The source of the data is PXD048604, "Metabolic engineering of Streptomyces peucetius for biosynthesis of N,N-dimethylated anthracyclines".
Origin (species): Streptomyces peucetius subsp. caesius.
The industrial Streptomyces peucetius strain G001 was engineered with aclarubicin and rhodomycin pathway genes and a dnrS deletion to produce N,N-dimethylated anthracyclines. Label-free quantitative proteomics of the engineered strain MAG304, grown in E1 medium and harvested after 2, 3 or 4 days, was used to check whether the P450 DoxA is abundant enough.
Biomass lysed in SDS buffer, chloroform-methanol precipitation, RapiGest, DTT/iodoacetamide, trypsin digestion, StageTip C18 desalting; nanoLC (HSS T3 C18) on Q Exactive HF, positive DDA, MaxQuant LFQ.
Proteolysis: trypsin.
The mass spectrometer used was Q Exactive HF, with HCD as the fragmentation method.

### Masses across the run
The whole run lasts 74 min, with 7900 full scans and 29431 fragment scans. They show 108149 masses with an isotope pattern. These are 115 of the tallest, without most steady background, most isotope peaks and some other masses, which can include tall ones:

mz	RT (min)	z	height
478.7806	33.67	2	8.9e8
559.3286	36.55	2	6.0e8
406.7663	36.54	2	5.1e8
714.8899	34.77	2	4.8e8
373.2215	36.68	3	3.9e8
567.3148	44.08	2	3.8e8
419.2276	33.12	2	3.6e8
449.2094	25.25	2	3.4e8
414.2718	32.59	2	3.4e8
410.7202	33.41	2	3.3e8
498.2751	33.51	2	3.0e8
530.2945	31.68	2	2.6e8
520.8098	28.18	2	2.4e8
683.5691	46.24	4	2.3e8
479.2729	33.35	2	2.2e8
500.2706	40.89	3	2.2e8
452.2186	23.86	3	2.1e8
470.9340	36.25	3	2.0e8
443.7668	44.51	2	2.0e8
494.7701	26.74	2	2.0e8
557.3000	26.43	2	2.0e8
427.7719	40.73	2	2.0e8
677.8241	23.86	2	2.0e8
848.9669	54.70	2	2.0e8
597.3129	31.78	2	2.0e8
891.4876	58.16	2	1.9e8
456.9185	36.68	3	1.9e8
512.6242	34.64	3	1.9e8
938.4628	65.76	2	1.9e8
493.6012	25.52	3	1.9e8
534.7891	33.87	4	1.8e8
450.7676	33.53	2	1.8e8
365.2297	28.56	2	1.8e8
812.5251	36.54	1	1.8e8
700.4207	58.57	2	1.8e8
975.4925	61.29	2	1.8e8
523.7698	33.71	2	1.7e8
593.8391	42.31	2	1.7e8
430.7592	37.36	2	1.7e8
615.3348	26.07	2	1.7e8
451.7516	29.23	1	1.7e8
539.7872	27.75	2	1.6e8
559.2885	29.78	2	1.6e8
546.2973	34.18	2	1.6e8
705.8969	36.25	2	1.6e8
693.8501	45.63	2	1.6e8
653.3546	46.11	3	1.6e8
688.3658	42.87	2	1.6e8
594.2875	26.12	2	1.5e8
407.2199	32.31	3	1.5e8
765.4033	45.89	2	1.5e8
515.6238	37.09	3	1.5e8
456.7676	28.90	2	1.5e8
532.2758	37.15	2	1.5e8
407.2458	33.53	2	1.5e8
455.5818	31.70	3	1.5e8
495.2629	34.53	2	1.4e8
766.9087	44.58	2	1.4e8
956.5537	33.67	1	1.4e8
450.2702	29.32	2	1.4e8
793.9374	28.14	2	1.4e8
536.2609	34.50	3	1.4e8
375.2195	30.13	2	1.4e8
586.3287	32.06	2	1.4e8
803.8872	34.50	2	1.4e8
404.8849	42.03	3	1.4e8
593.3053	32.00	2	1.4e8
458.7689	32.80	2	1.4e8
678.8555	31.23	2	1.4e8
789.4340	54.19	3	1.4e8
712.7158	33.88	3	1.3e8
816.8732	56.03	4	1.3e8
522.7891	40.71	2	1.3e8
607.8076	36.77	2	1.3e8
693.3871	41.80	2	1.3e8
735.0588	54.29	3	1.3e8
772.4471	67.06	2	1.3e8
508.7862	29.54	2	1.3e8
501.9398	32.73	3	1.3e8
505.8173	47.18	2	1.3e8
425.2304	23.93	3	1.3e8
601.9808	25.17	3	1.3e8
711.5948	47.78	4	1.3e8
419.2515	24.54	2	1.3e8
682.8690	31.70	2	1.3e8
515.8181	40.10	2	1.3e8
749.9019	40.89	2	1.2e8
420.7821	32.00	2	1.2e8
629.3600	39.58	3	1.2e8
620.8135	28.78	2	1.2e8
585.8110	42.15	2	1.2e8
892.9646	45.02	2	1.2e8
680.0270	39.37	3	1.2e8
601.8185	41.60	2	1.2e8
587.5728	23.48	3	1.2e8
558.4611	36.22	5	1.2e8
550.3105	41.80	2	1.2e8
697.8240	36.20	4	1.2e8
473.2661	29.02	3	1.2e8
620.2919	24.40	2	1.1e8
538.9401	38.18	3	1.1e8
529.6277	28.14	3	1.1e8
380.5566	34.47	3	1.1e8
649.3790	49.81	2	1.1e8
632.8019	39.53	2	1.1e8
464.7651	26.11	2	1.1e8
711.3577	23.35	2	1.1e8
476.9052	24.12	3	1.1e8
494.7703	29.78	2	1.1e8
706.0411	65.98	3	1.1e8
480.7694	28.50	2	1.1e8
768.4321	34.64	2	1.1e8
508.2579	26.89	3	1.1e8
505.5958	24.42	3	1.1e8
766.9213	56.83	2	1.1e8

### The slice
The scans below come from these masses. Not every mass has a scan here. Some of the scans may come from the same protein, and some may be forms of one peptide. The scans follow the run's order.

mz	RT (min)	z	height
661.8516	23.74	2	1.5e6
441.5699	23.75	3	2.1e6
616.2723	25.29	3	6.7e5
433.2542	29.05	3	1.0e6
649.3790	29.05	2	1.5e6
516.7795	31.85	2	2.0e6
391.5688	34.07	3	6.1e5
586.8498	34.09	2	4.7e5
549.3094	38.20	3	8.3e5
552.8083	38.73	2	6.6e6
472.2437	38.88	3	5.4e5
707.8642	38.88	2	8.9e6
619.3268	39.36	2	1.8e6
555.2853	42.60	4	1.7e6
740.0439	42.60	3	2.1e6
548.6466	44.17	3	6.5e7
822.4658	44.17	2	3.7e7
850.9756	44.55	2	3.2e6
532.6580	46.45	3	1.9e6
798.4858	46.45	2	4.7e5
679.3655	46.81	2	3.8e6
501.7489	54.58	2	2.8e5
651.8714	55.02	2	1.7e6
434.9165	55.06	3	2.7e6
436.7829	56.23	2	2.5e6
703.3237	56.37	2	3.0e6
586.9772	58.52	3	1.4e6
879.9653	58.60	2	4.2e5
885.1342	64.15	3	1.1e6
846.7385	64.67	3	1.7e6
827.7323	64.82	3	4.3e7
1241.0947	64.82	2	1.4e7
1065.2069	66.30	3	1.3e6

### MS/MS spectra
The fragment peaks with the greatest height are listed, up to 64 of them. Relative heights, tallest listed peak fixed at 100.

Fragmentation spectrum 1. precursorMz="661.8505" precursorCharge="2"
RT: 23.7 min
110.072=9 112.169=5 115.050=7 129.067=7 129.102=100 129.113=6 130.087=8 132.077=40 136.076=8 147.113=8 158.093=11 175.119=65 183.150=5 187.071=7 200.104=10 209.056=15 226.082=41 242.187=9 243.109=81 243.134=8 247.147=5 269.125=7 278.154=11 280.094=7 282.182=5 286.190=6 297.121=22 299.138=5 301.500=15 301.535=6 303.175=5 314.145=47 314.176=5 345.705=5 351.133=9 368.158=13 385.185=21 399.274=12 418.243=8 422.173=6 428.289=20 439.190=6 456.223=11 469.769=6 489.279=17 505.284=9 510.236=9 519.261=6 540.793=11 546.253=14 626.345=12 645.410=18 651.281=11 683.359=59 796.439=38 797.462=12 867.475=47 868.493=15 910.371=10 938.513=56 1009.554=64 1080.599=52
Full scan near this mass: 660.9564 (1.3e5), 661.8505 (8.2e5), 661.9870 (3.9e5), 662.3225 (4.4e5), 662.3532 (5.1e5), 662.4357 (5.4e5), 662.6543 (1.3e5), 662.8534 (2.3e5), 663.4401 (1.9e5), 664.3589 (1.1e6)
Annotation:
y1 +R 175.119
y4 +TAA 418.243
y5 +A 489.279
y6 +H 626.345
y7 +G 683.359
y8 +L 796.439
y9 +A 867.475
y10 +A 938.513
y10++ 469.769
y11 +A 1009.554
y11++ 505.284
y12 +A 1080.599
y12++ 540.793
b2 +NQ 243.109
b3 +A 314.145
b4 +A 385.185
b5 +A 456.223
y1-NH3 158.093
b2-NH3 226.082
b3-NH3 297.121
b4-NH3 368.158
b5-NH3 439.190
b6-NH3 510.236
QA internal 200.104
imm(H) 110.072
imm(R) 129.113
Peptide call: NQAAAALGHATAAR
Est. probability: 99%

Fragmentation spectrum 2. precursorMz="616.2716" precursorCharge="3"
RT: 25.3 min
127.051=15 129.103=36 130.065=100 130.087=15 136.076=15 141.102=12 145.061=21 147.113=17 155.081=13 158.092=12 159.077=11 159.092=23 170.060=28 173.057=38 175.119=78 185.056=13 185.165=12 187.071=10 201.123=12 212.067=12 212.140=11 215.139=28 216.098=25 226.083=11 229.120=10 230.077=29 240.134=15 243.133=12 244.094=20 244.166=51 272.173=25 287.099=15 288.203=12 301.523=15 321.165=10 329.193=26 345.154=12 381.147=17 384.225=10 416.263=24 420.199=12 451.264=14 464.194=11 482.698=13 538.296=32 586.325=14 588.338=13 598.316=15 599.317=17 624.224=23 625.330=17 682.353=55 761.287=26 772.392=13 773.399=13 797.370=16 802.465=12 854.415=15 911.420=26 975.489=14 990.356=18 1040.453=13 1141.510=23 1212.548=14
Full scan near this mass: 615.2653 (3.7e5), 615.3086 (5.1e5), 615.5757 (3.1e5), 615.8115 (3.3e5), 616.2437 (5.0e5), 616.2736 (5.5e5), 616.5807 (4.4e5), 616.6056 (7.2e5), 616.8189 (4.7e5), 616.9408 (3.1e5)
Annotation:
y1 +R 175.119
y2 +L 288.203
y3 +Y 451.264
y4 +S 538.296
y5 +S 625.330
y6 +G 682.353
y7 +D 797.370
y9 +GG 911.420
y10 +E 1040.453
y11 +T 1141.510
y12 +A 1212.548
b2 +DG 173.057
b3 +G 230.077
b4 +G 287.099
y1-NH3 158.092
b3-H2O 212.067
a2 145.061
EGG-H2O internal 226.083
EGG internal 244.094
PGGHA internal 420.199
imm(Y) 136.076
Peptide call: DGGGPGGHATEGGDGSSYLR
Est. probability: 99%

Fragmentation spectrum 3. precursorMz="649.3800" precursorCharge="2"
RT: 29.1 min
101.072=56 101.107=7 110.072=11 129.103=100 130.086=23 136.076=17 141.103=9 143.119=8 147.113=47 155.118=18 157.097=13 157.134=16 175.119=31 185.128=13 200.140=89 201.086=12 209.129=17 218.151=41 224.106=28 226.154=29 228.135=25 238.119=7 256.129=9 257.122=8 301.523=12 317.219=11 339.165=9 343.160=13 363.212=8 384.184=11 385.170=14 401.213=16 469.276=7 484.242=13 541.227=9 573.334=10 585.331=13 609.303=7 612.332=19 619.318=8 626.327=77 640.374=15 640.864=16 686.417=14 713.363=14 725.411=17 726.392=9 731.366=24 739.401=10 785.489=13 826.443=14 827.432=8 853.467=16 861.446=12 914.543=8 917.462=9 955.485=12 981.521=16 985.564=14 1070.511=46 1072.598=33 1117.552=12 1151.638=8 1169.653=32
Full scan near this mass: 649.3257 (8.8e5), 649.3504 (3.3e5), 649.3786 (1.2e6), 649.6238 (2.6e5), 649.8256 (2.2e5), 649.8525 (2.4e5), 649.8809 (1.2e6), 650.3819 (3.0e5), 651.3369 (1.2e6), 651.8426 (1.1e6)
Annotation:
y1 +K 147.113
y2 +A 218.151
y3 +V 317.219
y5 +QQ 573.334
y6 +L 686.417
y7 +V 785.489
y8 +E 914.543
y9 +A 985.564
y10 +S 1072.598
y11 +P 1169.653
y11++ 585.331
b2 +KP 226.154
b6 612.332
b7 +L 725.411
b7++ 363.212
b8 +Q 853.467
b9 +Q 981.521
b11 +VA 1151.638
y1-H2O 129.103
y1-NH3 130.086
y2-H2O 200.140
b2-NH3 209.129
a1 101.107
p-H2O++ 640.374
p-NH3++ 640.864
PSA-H2O internal 238.119
PSA internal 256.129
PSAE internal 385.170
VLQQ internal 469.276
PSAEV internal 484.242
imm(Q) 101.072
Peptide call: KPSAEVLQQVAK
Est. probability: 99%
From: Helix-turn-helix domain-containing protein (OGH68_16725, A0ABY6IB67)

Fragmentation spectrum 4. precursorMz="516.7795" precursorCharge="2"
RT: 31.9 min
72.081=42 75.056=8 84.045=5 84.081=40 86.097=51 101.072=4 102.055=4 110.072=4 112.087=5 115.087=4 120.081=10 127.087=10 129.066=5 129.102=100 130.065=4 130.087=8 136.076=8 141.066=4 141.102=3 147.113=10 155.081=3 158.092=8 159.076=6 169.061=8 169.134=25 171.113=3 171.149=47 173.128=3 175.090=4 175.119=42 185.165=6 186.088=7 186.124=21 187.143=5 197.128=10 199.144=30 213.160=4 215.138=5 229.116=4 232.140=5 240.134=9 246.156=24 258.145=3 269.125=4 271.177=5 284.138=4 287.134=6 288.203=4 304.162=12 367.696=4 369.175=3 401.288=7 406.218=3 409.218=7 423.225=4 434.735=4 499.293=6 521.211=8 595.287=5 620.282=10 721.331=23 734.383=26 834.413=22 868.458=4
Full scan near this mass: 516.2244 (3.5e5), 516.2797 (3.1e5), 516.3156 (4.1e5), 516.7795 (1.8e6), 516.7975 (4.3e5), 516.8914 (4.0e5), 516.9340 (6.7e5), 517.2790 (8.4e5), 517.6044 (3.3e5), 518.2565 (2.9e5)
Annotation:
y1 +R 175.119
y2 +A 246.156
y4 +C(+57.02)D 521.211
y5 +V 620.282
y6 +T 721.331
y7 +I 834.413
b2 +VV 199.144
y1-NH3 158.092
a2 171.149
imm(V) 72.081
imm(L/I) 86.097
imm(R-NH3) 112.087
Peptide call: VVITVC(+57.02)DAR
Est. probability: 99%

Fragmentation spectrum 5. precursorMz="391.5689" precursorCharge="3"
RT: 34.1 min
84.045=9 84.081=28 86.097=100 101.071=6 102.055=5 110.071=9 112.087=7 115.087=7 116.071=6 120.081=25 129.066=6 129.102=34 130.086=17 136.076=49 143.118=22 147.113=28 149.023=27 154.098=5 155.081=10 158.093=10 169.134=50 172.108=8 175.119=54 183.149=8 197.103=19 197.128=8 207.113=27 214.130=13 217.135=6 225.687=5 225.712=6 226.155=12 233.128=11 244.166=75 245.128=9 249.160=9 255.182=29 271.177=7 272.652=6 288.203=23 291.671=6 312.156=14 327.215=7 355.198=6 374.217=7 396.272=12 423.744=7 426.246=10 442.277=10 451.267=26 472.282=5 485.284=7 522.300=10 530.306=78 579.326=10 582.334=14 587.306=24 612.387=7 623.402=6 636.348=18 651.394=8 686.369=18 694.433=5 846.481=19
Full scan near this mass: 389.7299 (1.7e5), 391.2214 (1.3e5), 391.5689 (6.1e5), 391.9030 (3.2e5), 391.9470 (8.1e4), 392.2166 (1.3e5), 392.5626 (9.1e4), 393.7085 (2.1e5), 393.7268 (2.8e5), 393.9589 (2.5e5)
Annotation:
y1 +R 175.119
y2 +L 288.203
y3 +Y 451.267
y4 +A 522.300
y5 +G 579.326
y6 +G 636.348
y8 +PL 846.481
y8++ 423.744
y10++ +GR 530.306
b3 +LGR 327.215
b7 651.394
y1-NH3 158.093
y2-NH3 271.177
a2 143.118
a7 623.402
imm(L/I) 86.097
imm(R-NH3) 112.087
imm(Y) 136.076
Peptide call: LGRPLGGAYLR
Est. probability: 99%
From: Secreted protein (OGH68_12140, A0ABY6IKR0)

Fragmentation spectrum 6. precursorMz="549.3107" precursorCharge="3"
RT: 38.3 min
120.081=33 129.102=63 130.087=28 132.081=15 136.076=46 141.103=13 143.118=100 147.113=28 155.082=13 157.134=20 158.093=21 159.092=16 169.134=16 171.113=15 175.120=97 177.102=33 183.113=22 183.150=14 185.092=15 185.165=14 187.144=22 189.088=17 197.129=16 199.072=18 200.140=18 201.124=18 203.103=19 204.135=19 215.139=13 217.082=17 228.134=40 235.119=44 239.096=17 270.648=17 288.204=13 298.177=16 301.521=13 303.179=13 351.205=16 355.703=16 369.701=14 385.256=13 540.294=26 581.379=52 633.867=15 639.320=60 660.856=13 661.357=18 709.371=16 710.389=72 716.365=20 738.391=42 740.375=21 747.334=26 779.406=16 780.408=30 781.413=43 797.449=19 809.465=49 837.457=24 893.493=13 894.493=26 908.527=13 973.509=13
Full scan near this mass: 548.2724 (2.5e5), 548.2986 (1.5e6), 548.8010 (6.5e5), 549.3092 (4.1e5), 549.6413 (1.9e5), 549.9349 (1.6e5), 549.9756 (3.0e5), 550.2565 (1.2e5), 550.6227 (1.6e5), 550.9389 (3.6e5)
Annotation:
y1 +R 175.120
y4 +HVE 540.294
y4++ 270.648
y6 +GL 710.389
y6++ 355.703
y7 +V 809.465
y8 +V 908.527
b7 639.320
b8 +V 738.391
b8++ 369.701
b9 +V 837.457
y1-NH3 158.093
b4-NH3++ 177.102
Peptide call: GRGVGPDVVVGLHVER
Est. probability: 90%

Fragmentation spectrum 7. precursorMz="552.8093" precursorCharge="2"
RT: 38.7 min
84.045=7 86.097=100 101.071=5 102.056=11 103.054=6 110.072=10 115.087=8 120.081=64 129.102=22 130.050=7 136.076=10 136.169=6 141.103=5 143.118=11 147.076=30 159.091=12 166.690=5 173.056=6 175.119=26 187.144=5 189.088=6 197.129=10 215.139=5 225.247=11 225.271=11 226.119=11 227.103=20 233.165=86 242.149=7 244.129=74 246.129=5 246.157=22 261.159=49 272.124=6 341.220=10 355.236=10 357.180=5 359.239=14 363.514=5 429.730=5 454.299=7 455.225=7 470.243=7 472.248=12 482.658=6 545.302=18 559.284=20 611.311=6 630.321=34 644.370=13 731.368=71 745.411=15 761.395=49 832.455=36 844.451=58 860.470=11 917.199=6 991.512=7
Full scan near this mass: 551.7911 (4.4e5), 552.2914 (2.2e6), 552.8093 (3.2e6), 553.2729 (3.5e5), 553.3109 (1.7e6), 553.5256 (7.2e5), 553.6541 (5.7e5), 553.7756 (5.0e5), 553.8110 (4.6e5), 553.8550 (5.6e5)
Annotation:
y1 +R 175.119
y2 +A 246.157
y4 +PE 472.248
y5 +S 559.284
y6 +A 630.321
y7 +T 731.368
y8 +L 844.451
y9 +F 991.512
b2 +IF 261.159
y4-NH3 455.225
y7-H2O++ 357.180
a2 233.165
LT-CO internal 187.144
LT-H2O internal 197.129
LT internal 215.139
PE internal 227.103
imm(E-H2O) 84.045
imm(L/I) 86.097
imm(E) 102.056
imm(F) 120.081
Peptide call: IFLTASPEAR
Est. probability: 99%
From: Cytidylate kinase (cmk, A0ABY6I2Z1)

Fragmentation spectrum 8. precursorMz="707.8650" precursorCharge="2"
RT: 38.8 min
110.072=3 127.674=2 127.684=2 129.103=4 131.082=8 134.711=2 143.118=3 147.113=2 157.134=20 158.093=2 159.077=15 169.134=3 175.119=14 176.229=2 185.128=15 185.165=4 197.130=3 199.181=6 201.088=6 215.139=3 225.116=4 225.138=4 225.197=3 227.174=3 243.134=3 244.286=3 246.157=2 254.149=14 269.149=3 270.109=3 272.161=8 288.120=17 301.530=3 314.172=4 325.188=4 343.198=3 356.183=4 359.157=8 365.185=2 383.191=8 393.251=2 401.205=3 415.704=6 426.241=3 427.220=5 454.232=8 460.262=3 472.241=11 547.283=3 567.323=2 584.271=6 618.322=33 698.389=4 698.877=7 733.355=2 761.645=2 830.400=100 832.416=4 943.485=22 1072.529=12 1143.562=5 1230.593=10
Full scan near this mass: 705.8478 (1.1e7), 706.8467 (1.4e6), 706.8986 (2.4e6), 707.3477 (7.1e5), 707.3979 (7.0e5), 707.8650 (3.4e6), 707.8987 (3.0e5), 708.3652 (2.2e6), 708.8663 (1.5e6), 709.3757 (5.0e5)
Annotation:
y1 +R 175.119
y5 547.283
y6 +A 618.322
y7 +D 733.355
y8 +P 830.400
y8++ 415.704
y9 +L 943.485
y10 +E 1072.529
y11 +A 1143.562
y12 +S 1230.593
b2 +AL 185.128
b3 +S 272.161
b4 +A 343.198
b5 +E 472.241
y1-NH3 158.093
b3-H2O 254.149
b4-H2O 325.188
b5-H2O 454.232
a2 157.134
SA-CO internal 131.082
SA internal 159.077
AE internal 201.088
EL-CO internal 215.139
EL internal 243.134
SAE-H2O internal 270.109
SAE internal 288.120
AEL internal 314.172
LSAE internal 401.205
Peptide call: ALSAELPDASGVER
Est. probability: 99%

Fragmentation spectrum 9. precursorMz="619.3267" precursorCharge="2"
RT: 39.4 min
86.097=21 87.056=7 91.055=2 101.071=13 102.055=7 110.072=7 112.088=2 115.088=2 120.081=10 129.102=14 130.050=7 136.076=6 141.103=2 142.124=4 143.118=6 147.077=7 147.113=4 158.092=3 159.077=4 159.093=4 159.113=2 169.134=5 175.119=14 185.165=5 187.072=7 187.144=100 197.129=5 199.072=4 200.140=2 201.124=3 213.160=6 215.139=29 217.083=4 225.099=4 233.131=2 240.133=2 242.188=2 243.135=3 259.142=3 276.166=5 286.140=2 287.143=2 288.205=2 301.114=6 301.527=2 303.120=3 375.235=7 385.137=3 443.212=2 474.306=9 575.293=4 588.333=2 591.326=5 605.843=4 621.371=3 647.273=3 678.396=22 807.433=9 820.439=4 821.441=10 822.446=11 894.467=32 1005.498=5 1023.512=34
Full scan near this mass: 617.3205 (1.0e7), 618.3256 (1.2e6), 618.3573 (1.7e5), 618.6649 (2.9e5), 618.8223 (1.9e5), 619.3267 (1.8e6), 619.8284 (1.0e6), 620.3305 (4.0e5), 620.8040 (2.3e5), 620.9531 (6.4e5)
Annotation:
y1 +R 175.119
y2 +T 276.166
y3 +V 375.235
y4 +V 474.306
y5 +F 621.371
y6 +G 678.396
y7 +E 807.433
y8 +S 894.467
y9 +E 1023.512
b2 +TL 215.139
y1-NH3 158.092
y2-NH3 259.142
y9-H2O 1005.498
b2-H2O 197.129
a2 187.144
EG-CO internal 159.077
EG internal 187.072
ES-H2O internal 199.072
VT internal 201.124
ES internal 217.083
LE internal 243.135
imm(L/I) 86.097
imm(E) 102.055
imm(R-NH3) 112.088
imm(F) 120.081
Peptide call: TLESEGFVVTR
Est. probability: 99%
From: GntR family transcriptional regulator (OGH68_27910, A0ABY6ID26)

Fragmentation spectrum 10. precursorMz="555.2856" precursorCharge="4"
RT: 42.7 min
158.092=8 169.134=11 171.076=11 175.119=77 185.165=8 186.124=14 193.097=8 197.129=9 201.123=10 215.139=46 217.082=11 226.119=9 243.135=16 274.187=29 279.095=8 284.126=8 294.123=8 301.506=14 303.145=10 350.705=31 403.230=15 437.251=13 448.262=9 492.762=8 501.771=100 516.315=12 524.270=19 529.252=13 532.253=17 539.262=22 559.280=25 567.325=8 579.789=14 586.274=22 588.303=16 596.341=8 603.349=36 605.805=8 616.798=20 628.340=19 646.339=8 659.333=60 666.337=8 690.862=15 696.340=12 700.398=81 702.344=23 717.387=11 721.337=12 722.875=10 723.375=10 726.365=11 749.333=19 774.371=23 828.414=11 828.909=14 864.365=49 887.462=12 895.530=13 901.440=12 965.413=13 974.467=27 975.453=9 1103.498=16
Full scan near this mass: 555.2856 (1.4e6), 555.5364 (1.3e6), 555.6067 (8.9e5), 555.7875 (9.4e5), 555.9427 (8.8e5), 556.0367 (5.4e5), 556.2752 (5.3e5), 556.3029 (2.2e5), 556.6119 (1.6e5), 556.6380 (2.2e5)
Annotation:
y1 +R 175.119
y3 +LD 403.230
y6 +AAT 646.339
y7 +A 717.387
y8++ +R 437.251
y9++ +E 501.771
y10++ +D 559.280
y11++ +D 616.798
y12++ +V 666.337
y13++ +L 722.875
y15++ +PD 828.909
y17+++ +YR 659.333
y18+++ +E 702.344
b2 +LE 243.135
b6 774.371
b7 +L 887.462
y1-NH3 158.092
y6-H2O 628.340
y9-H2O++ 492.762
a2 215.139
YRPD internal 532.253
y13++ isotope 723.375
Peptide call: LEYRPDLVDDERAAATLDR
Est. probability: 99%

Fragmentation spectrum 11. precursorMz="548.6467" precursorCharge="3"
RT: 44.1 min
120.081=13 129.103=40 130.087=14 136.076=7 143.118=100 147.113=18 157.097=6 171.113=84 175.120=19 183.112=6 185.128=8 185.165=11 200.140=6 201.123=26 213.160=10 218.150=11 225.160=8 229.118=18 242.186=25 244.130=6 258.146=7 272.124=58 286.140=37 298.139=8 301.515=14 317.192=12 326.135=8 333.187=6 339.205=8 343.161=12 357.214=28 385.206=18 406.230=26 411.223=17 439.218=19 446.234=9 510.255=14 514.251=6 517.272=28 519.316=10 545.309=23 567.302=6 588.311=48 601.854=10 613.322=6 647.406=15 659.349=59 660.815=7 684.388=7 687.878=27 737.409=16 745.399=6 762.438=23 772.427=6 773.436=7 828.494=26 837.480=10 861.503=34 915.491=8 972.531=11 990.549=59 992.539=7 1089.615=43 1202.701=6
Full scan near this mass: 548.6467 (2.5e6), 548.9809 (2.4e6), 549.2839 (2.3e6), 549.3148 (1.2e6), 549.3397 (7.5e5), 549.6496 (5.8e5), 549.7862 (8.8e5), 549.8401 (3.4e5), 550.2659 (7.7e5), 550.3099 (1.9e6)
Annotation:
y1 +K 147.113
y2 +A 218.150
y4 +ST 406.230
y5 +I 519.316
y6 +K 647.406
y7 +D 762.438
y8 +V 861.503
y9 +E 990.549
y10 +V 1089.615
y10++ 545.309
y11 +I 1202.701
y11++ 601.854
y13++ +GD 687.878
y14++ +V 737.409
b2 +VA 171.113
y1-H2O 129.103
y1-NH3 130.087
y2-H2O 200.140
y2-NH3 201.123
y9-H2O 972.531
a2 143.118
a3 242.186
VG internal 157.097
IV-CO internal 185.165
IV internal 213.160
DI internal 229.118
DK internal 244.130
VGD internal 272.124
GDI internal 286.140
AVGD internal 343.161
DKI internal 357.214
VGDI internal 385.206
Peptide call: VAVGDIVEVDKISTAK
Est. probability: 99%

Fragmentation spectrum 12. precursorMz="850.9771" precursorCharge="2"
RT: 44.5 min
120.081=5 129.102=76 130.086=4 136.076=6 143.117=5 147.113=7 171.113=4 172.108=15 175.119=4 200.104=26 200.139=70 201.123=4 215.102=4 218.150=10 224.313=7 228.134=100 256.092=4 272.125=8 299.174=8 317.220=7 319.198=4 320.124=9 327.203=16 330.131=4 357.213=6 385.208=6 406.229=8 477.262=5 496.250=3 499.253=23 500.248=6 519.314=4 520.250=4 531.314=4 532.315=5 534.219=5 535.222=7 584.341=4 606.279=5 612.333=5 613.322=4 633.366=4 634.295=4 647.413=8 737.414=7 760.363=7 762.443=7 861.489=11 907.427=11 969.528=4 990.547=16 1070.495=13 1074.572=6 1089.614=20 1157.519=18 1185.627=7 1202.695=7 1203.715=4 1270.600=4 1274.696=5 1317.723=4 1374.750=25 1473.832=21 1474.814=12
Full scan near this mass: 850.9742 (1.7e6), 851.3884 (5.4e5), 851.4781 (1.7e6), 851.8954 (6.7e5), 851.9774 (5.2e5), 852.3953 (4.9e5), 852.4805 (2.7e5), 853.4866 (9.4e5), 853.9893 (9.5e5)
Against scan 11, this peptide measures about 57.02 Da heavier. The peaks in common include that scan's y4, y5, y6, y7, y9, y10, y11 and y14++. Moved by the same mass: that scan's b2 to 228.134.
Annotation:
y1 +K 147.113
y2 +A 218.150
y3 +T 319.198
y4 +S 406.229
y5 +I 519.314
y6 +K 647.413
y7 +D 762.443
y9 +EV 990.547
y10 +V 1089.614
y11 +I 1202.695
y12 +D 1317.723
y13 +G 1374.750
y14 +V 1473.832
y14++ 737.414
b2 +(+57.02)-VA 228.134
b3 +V 327.203
b5 +GD 499.253
b6 +I 612.333
y1-NH3 130.086
y2-NH3 201.123
a1 129.102
a2 200.139
a6 584.341
AV-CO internal 143.117
AV internal 171.113
VD internal 215.102
VGD internal 272.125
DKI internal 357.213
VGDI internal 385.208
Peptide call: (+57.02)-VAVGDIVEVDKISTAK
Est. probability: 75%

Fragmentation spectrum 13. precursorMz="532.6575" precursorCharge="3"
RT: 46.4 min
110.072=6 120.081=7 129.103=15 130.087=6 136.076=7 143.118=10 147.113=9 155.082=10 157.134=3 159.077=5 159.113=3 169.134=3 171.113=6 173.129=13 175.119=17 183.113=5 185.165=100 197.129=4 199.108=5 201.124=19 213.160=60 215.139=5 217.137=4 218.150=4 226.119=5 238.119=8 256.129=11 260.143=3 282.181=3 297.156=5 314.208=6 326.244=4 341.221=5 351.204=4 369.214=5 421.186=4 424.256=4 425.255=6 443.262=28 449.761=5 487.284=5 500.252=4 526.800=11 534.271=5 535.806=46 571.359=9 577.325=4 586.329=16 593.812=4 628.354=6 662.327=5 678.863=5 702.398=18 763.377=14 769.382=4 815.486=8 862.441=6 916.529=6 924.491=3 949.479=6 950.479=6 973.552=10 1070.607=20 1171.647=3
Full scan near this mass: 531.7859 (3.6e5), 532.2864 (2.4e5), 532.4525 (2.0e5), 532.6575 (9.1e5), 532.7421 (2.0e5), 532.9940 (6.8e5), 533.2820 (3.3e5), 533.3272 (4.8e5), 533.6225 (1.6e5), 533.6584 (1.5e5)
Annotation:
y1 +K 147.113
y2 +A 218.150
y5 +PGA 443.262
y6 +K 571.359
y7 +M 702.398
y8 +I 815.486
y9 +T 916.529
y10 +G 973.552
y10++ 487.284
y11 +P 1070.607
y11++ 535.806
y12 +T 1171.647
y12++ 586.329
b2 +LV 213.160
b3 +I 326.244
y1-H2O 129.103
y1-NH3 130.087
y2-NH3 201.124
y9-H2O++ 449.761
y11-H2O++ 526.800
y12-H2O++ 577.325
a2 185.165
PG internal 155.082
GT internal 159.077
TP-CO internal 171.113
TI-H2O internal 197.129
TP internal 199.108
TI internal 215.139
PGA internal 226.119
TPG-H2O internal 238.119
TPG internal 256.129
MK internal 260.143
PGAA internal 297.156
IVT internal 314.208
PGTI internal 369.214
PGTIM internal 500.252
PGTIMK internal 628.354
Peptide call: LVIVTPGTIMKPGAAK
Est. probability: 99%

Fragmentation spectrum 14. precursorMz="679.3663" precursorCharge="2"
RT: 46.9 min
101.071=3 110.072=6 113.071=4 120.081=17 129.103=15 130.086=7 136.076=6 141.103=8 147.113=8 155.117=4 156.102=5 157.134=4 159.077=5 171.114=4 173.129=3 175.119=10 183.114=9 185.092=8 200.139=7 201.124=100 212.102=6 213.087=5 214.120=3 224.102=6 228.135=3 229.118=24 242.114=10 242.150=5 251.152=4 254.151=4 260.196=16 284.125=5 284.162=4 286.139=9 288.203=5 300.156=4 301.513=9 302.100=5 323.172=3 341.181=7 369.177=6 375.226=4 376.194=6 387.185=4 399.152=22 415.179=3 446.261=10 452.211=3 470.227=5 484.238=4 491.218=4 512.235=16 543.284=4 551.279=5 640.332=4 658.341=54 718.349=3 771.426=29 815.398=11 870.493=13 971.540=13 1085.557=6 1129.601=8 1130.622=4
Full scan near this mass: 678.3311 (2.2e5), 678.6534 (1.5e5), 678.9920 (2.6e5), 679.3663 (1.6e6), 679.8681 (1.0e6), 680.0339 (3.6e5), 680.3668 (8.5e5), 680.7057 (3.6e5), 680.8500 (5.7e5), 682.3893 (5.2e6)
Annotation:
y1 +K 147.113
y2 +L 260.196
y3 +D 375.226
y4 +A 446.261
y6 +PD 658.341
y7 +L 771.426
y8 +V 870.493
y9 +T 971.540
y11 +GT 1129.601
b2 +DI 229.118
b3 +G 286.139
b4 +T 387.185
y1-H2O 129.103
y1-NH3 130.086
y6-H2O 640.332
b4-H2O 369.177
b5-H2O 470.227
a2 201.124
GT internal 159.077
IG internal 171.114
PD-CO internal 185.092
PD internal 213.087
PDA internal 284.125
ADL internal 300.156
DAD internal 302.100
PDAD internal 399.152
DADL internal 415.179
PDADL internal 512.235
Peptide call: DIGTTVLPDADLK
Est. probability: 99%
From: Cytidylate kinase (cmk, A0ABY6I2Z1)

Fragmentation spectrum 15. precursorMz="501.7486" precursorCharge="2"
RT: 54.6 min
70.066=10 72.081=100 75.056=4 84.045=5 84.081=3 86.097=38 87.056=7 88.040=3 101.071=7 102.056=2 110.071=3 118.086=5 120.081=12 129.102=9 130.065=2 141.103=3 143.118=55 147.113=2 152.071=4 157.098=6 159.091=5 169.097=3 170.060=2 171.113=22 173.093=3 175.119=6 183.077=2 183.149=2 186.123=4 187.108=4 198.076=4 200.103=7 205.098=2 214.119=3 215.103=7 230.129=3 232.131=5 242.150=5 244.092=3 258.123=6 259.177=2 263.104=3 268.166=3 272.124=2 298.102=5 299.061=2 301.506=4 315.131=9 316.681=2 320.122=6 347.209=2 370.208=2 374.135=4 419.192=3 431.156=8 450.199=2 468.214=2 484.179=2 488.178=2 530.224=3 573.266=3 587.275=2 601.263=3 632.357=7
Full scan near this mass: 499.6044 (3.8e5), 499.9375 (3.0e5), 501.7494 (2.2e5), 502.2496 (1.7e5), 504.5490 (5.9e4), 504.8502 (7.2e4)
Annotation: -
Peptide call: unassigned

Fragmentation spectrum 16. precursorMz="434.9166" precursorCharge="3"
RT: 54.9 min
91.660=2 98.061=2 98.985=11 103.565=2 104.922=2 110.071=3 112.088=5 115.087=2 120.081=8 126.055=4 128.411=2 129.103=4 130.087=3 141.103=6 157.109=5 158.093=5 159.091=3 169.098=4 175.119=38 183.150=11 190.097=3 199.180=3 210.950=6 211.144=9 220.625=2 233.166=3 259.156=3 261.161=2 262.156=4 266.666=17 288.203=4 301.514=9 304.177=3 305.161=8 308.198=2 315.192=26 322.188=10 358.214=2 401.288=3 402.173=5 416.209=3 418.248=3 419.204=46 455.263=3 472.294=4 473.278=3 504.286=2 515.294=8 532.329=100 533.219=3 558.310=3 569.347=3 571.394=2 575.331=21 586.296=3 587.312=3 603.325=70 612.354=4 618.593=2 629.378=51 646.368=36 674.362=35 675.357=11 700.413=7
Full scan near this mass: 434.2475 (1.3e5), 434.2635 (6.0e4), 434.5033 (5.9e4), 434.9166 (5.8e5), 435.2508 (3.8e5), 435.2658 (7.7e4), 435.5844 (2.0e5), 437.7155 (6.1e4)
Annotation:
y1 +R 175.119
y2 +F 322.188
y4 +PL 532.329
y4++ 266.666
y5 +P 629.378
y5++ 315.192
y6 +A 700.413
b2 +RF 304.177
b3 +D 419.204
b5 +LA 603.325
b6 +A 674.362
y1-H2O 157.109
y1-NH3 158.093
y2-NH3 305.161
y3-NH3 418.248
y4-NH3 515.294
y5-NH3 612.354
b3-NH3 402.173
b5-NH3 586.296
a5 575.331
a6 646.368
AP-CO internal 141.103
AP internal 169.098
PL-CO internal 183.150
PL internal 211.144
LF-CO internal 233.166
LF internal 261.161
PPL internal 308.198
PLF internal 358.214
PPLF internal 455.263
imm(R-NH3) 112.088
imm(F) 120.081
Peptide call: RFDLAAPPLFR
Est. probability: 99%

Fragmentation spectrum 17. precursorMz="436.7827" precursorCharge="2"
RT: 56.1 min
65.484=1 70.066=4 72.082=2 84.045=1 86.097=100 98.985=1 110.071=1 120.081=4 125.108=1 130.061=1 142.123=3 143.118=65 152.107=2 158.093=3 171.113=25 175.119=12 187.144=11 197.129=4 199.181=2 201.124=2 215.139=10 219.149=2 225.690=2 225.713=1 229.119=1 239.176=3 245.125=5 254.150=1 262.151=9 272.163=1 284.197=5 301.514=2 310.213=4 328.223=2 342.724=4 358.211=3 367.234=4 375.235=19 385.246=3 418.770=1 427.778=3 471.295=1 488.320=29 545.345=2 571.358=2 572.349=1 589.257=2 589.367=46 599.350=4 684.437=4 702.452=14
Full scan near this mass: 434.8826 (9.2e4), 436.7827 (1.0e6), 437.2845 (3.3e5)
Annotation:
y1 +R 175.119
y2 +S 262.151
y3 +L 375.235
y4 +L 488.320
y5 +T 589.367
y6 +L 702.452
b2 +GL 171.113
b3 +L 284.197
b4 +T 385.246
y1-NH3 158.093
y2-NH3 245.125
y3-NH3 358.211
y4-NH3 471.295
y5-H2O 571.358
y6-H2O 684.437
y6-H2O++ 342.724
b4-H2O 367.234
a2 143.118
p-H2O++ 427.778
LT-CO internal 187.144
LT-H2O internal 197.129
LS internal 201.124
LT internal 215.139
LLT-H2O internal 310.213
LLT internal 328.223
imm(L/I) 86.097
Peptide call: GLLTLLSR
Est. probability: 99%
From: Signal recognition particle receptor FtsY (ftsY, A0ABY6IFF2)

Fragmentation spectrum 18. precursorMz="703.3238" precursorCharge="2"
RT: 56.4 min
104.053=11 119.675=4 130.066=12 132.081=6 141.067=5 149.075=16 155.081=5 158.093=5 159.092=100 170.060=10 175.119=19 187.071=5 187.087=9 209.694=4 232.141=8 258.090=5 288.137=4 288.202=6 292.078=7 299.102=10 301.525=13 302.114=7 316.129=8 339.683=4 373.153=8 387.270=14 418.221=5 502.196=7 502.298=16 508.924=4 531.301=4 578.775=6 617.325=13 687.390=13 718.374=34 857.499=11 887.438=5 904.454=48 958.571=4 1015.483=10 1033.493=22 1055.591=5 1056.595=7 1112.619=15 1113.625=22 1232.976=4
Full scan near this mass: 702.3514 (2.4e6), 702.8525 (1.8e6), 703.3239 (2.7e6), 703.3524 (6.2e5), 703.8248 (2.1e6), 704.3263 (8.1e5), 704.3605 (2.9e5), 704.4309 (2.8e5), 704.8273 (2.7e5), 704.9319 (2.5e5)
Annotation:
y1 +R 175.119
y2 +L 288.202
y3 +V 387.270
y4 +D 502.298
y5 +D 617.325
y6 +T 718.374
y7 +W 904.454
y8 +E 1033.493
b2 +AD 187.071
b3 +W 373.153
b4 +E 502.196
y1-NH3 158.093
y7-NH3 887.438
y8-H2O 1015.483
DW internal 302.114
WE internal 316.129
imm(W) 159.092
Peptide call: ADWEWTDDVLR
Est. probability: 99%
Apparently also in the isolation window: MC(+57.02)GPTGIGVLWGR [z=2] - y2 232.141, b2 292.078, y3 418.221, y4 531.301, y6 687.390, y8 857.499, y11 1112.619

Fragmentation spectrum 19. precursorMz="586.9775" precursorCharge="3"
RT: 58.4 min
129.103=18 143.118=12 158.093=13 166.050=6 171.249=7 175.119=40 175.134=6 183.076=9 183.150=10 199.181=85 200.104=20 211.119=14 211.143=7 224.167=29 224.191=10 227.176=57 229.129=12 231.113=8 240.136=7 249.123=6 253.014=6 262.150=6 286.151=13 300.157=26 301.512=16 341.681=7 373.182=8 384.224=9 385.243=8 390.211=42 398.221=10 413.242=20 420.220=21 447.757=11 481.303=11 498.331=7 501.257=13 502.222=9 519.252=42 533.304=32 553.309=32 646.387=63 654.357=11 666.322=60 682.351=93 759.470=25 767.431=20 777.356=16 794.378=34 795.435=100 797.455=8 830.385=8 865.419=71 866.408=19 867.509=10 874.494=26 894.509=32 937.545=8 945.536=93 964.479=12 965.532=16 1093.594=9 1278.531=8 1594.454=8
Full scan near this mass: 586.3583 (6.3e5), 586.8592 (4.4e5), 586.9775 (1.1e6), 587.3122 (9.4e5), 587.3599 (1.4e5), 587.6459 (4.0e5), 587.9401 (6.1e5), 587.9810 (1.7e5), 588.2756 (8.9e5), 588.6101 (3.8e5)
Annotation:
y1 +R 175.119
y4 +SGA 390.211
y5 +E 519.252
y6 +F 666.322
y7 +Q 794.378
y8 +A 865.419
y9 +V 964.479
b5 553.309
b6 +E 682.351
b6++ 341.681
b7 +L 795.435
b7++ 398.221
b8 +V 894.509
b8++ 447.757
b9 +A 965.532
b10 +Q 1093.594
y1-NH3 158.093
y2-NH3 229.129
y3-NH3 286.151
y4-NH3 373.182
y5-NH3 502.222
y7-NH3 777.356
b2-NH3 211.119
a6 654.357
a9 937.545
PI-CO internal 183.150
AQ internal 200.104
PI internal 211.143
Peptide call: ARPIDELVAQFESGAR
Est. probability: 99%
Apparently also in the isolation window: LLADILISASR [z=2] - b2 227.176, y2 262.150, b4 413.242, y4 420.220, y5 533.304, y6 646.387, y7 759.470, y8 874.494, y9 945.536

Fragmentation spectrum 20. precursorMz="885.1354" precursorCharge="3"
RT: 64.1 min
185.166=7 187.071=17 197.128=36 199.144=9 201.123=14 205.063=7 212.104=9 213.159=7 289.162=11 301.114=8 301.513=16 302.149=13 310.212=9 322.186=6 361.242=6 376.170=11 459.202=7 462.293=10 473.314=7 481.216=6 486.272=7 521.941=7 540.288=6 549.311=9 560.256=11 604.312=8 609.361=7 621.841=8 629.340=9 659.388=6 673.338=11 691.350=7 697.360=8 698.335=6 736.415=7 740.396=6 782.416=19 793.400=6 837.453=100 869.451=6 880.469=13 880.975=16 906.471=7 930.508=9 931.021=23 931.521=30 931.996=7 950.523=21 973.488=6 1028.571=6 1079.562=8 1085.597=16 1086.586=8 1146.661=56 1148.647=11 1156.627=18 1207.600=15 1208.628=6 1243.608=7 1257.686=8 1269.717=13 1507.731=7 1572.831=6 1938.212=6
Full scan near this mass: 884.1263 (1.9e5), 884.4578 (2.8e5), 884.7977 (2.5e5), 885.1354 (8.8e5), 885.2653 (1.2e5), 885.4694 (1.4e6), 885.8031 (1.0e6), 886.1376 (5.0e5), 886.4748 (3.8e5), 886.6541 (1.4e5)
Annotation:
y3 +TLK 361.242
y4 +T 462.293
y5 +F 609.361
y6 +M 740.396
y7 +P 837.453
y10 +PVI 1146.661
b2 +GE 187.071
b3 +N 301.114
b14 1507.731
y11-NH3 1257.686
y11-NH3++ 629.340
y15-NH3++ 869.451
PGF internal 302.149
PVI internal 310.212
ALH internal 322.186
PMF internal 376.170
HNTQ internal 481.216
PGFLA internal 486.272
PMFTTL internal 691.350
Peptide call: GENPGFLALHNTQQPVIPMFTTLK
Est. probability: 90%

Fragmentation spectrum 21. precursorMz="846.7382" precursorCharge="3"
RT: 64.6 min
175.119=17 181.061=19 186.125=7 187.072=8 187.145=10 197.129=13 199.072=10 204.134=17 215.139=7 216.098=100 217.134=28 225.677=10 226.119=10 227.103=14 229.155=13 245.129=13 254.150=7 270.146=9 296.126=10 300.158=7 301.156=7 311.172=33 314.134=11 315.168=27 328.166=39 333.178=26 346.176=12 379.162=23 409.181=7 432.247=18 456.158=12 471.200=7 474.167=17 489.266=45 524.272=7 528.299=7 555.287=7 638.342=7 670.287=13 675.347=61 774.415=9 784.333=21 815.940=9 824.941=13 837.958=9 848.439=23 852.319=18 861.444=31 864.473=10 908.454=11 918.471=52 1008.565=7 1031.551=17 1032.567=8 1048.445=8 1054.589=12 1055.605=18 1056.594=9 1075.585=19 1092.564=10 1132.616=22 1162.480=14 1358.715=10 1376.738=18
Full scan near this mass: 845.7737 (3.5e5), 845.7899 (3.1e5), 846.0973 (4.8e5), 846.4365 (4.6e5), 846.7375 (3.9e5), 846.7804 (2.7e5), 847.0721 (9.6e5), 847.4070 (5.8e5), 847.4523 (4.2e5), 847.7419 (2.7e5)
Annotation:
y1 +K(+57.02) 204.134
y2 +E 333.178
y3 +V 432.247
y4 +G 489.266
y5 +W 675.347
y6 +V 774.415
y7 +S 861.444
y8 +G 918.471
y9 +L 1031.551
y10 +T 1132.616
y12 +PF 1376.738
b2 +SQ 216.098
b3 +Y 379.162
b7 852.319
b9 +PV 1048.445
b10 +N 1162.480
y1-H2O 186.125
y2-H2O 315.168
y12-H2O 1358.715
b2-NH3 199.072
TL-CO internal 187.145
PV internal 197.129
TL internal 215.139
PF-CO internal 217.134
PE internal 227.103
PF internal 245.129
PES-H2O internal 296.126
PVN internal 311.172
PES internal 314.134
PFT-H2O internal 328.166
PFT internal 346.176
C(+57.02)PVN internal 471.200
PESC(+57.02) internal 474.167
PESC(+57.02)PV internal 670.287
Peptide call: SQYPESC(+57.02)PVNPFTLGSVWGVEK(+57.02)
Est. probability: 75%

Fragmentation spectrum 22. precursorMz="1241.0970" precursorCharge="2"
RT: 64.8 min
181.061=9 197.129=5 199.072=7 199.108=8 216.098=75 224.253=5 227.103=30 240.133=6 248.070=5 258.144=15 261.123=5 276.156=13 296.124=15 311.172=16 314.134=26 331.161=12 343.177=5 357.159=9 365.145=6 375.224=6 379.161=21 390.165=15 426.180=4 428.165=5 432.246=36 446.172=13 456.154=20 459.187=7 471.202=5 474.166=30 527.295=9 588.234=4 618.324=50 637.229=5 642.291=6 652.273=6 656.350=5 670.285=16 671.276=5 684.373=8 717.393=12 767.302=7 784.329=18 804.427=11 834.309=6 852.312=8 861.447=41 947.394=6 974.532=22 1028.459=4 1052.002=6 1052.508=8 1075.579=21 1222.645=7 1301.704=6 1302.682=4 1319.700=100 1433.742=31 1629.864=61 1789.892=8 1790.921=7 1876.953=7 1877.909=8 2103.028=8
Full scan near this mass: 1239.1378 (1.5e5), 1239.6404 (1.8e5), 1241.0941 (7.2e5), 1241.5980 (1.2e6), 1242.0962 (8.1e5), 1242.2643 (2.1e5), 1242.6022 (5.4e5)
Annotation:
y2 +EK 276.156
y3 +V 375.224
y4 +G 432.246
y5 +W 618.324
y6 +V 717.393
y7 +S 804.427
y8 +G 861.447
y9 +L 974.532
y10 +T 1075.579
y11 +F 1222.645
y12 +P 1319.700
y13 +N 1433.742
y15 +PV 1629.864
y16 +C(+57.02) 1789.892
y19 +PES 2103.028
b2 +SQ 216.098
b3 +Y 379.161
b7 852.312
y2-H2O 258.144
y12-NH3 1302.682
b2-NH3 199.072
b4-NH3 459.187
b5-NH3 588.234
b7-H2O 834.309
PV internal 197.129
PE-CO internal 199.108
PE internal 227.103
SC(+57.02) internal 248.070
YP internal 261.123
PES-H2O internal 296.124
PVN internal 311.172
PES internal 314.134
VWG internal 343.177
C(+57.02)PV internal 357.159
YPE internal 390.165
C(+57.02)PVN internal 471.202
PESC(+57.02) internal 474.166
PESC(+57.02)PV internal 670.285
Peptide call: SQYPESC(+57.02)PVNPFTLGSVWGVEK
Est. probability: 99%

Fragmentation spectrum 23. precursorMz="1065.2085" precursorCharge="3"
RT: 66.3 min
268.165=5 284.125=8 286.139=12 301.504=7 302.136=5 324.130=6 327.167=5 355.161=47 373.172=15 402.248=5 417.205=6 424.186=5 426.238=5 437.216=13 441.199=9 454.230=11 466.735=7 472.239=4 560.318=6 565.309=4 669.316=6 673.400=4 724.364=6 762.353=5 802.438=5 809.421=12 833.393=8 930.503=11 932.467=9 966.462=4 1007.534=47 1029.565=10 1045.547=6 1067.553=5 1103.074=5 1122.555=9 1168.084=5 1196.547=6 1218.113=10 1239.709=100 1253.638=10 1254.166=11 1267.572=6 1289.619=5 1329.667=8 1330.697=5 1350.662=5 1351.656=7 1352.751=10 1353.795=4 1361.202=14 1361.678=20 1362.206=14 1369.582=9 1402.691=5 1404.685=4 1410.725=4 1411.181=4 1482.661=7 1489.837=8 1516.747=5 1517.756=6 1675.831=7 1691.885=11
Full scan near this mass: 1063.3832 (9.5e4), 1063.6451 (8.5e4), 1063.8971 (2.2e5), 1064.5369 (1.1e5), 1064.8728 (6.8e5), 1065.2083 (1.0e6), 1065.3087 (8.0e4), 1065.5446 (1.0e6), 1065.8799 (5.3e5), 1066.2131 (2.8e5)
Annotation:
y4 402.248
y6 +GT 560.318
y7 +L 673.400
y8 +E 802.438
y9 +Q 930.503
y10 +V 1029.565
y12 +PI 1239.709
y14 +HI 1489.837
y16 +SD 1691.885
y20++ 1067.553
y21++ +A 1103.074
y23++ +TE 1218.113
y24++ +A 1253.638
y26++ +SQ 1361.202
y27++ +V 1410.725
b3 +ADV 286.139
b4 +S 373.172
b5 +V 472.239
b4-H2O 355.161
b5-H2O 454.230
b7-H2O 669.316
DVS-H2O internal 284.125
DVS internal 302.136
Peptide call: ADVSVSQATEAAEEISDHIPIVQELGTGGLR selected as M+1
Est. probability: 99%

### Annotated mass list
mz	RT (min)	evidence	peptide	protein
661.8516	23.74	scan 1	NQAAAALGHATAAR	-
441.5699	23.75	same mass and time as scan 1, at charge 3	NQAAAALGHATAAR	-
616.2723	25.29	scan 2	DGGGPGGHATEGGDGSSYLR	-
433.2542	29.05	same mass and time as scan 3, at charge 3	KPSAEVLQQVAK	Helix-turn-helix domain-containing protein (A0ABY6IB67)
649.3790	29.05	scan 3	KPSAEVLQQVAK	Helix-turn-helix domain-containing protein (A0ABY6IB67)
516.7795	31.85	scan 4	VVITVC(+57.02)DAR	-
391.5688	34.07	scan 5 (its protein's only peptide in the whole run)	LGRPLGGAYLR	Secreted protein (A0ABY6IKR0) (rests on one peptide)
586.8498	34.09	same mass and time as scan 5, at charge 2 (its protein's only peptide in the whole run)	LGRPLGGAYLR	Secreted protein (A0ABY6IKR0) (rests on one peptide)
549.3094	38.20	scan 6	GRGVGPDVVVGLHVER	-
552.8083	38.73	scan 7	IFLTASPEAR	cmk
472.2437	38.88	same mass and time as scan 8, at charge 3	ALSAELPDASGVER	-
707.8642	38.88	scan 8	ALSAELPDASGVER	-
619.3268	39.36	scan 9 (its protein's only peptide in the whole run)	TLESEGFVVTR	GntR family transcriptional regulator (A0ABY6ID26) (rests on one peptide)
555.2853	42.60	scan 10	LEYRPDLVDDERAAATLDR	-
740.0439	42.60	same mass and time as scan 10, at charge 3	LEYRPDLVDDERAAATLDR	-
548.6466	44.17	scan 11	VAVGDIVEVDKISTAK	-
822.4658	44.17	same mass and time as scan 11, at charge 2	VAVGDIVEVDKISTAK	-
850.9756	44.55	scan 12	(+57.02)-VAVGDIVEVDKISTAK (uncertain)	-
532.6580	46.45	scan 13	LVIVTPGTIMKPGAAK	-
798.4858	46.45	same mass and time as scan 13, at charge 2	LVIVTPGTIMKPGAAK	-
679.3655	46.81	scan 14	DIGTTVLPDADLK	cmk
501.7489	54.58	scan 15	unknown	-
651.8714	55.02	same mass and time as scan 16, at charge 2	RFDLAAPPLFR	-
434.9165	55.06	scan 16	RFDLAAPPLFR	-
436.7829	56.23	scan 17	GLLTLLSR	ftsY
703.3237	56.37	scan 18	ADWEWTDDVLR	-
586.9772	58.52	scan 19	ARPIDELVAQFESGAR	-
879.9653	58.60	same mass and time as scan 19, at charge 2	ARPIDELVAQFESGAR	-
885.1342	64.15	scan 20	GENPGFLALHNTQQPVIPMFTTLK	-
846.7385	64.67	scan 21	SQYPESC(+57.02)PVNPFTLGSVWGVEK(+57.02) (uncertain)	-
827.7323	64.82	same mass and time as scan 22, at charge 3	SQYPESC(+57.02)PVNPFTLGSVWGVEK	-
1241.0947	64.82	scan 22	SQYPESC(+57.02)PVNPFTLGSVWGVEK	-
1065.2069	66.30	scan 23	ADVSVSQATEAAEEISDHIPIVQELGTGGLR selected as M+1	-

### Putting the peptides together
- Scans 7 and 14: 2 peptides of Cytidylate kinase (cmk, A0ABY6I2Z1). These scans cover residues 136-158 of its 245 residues.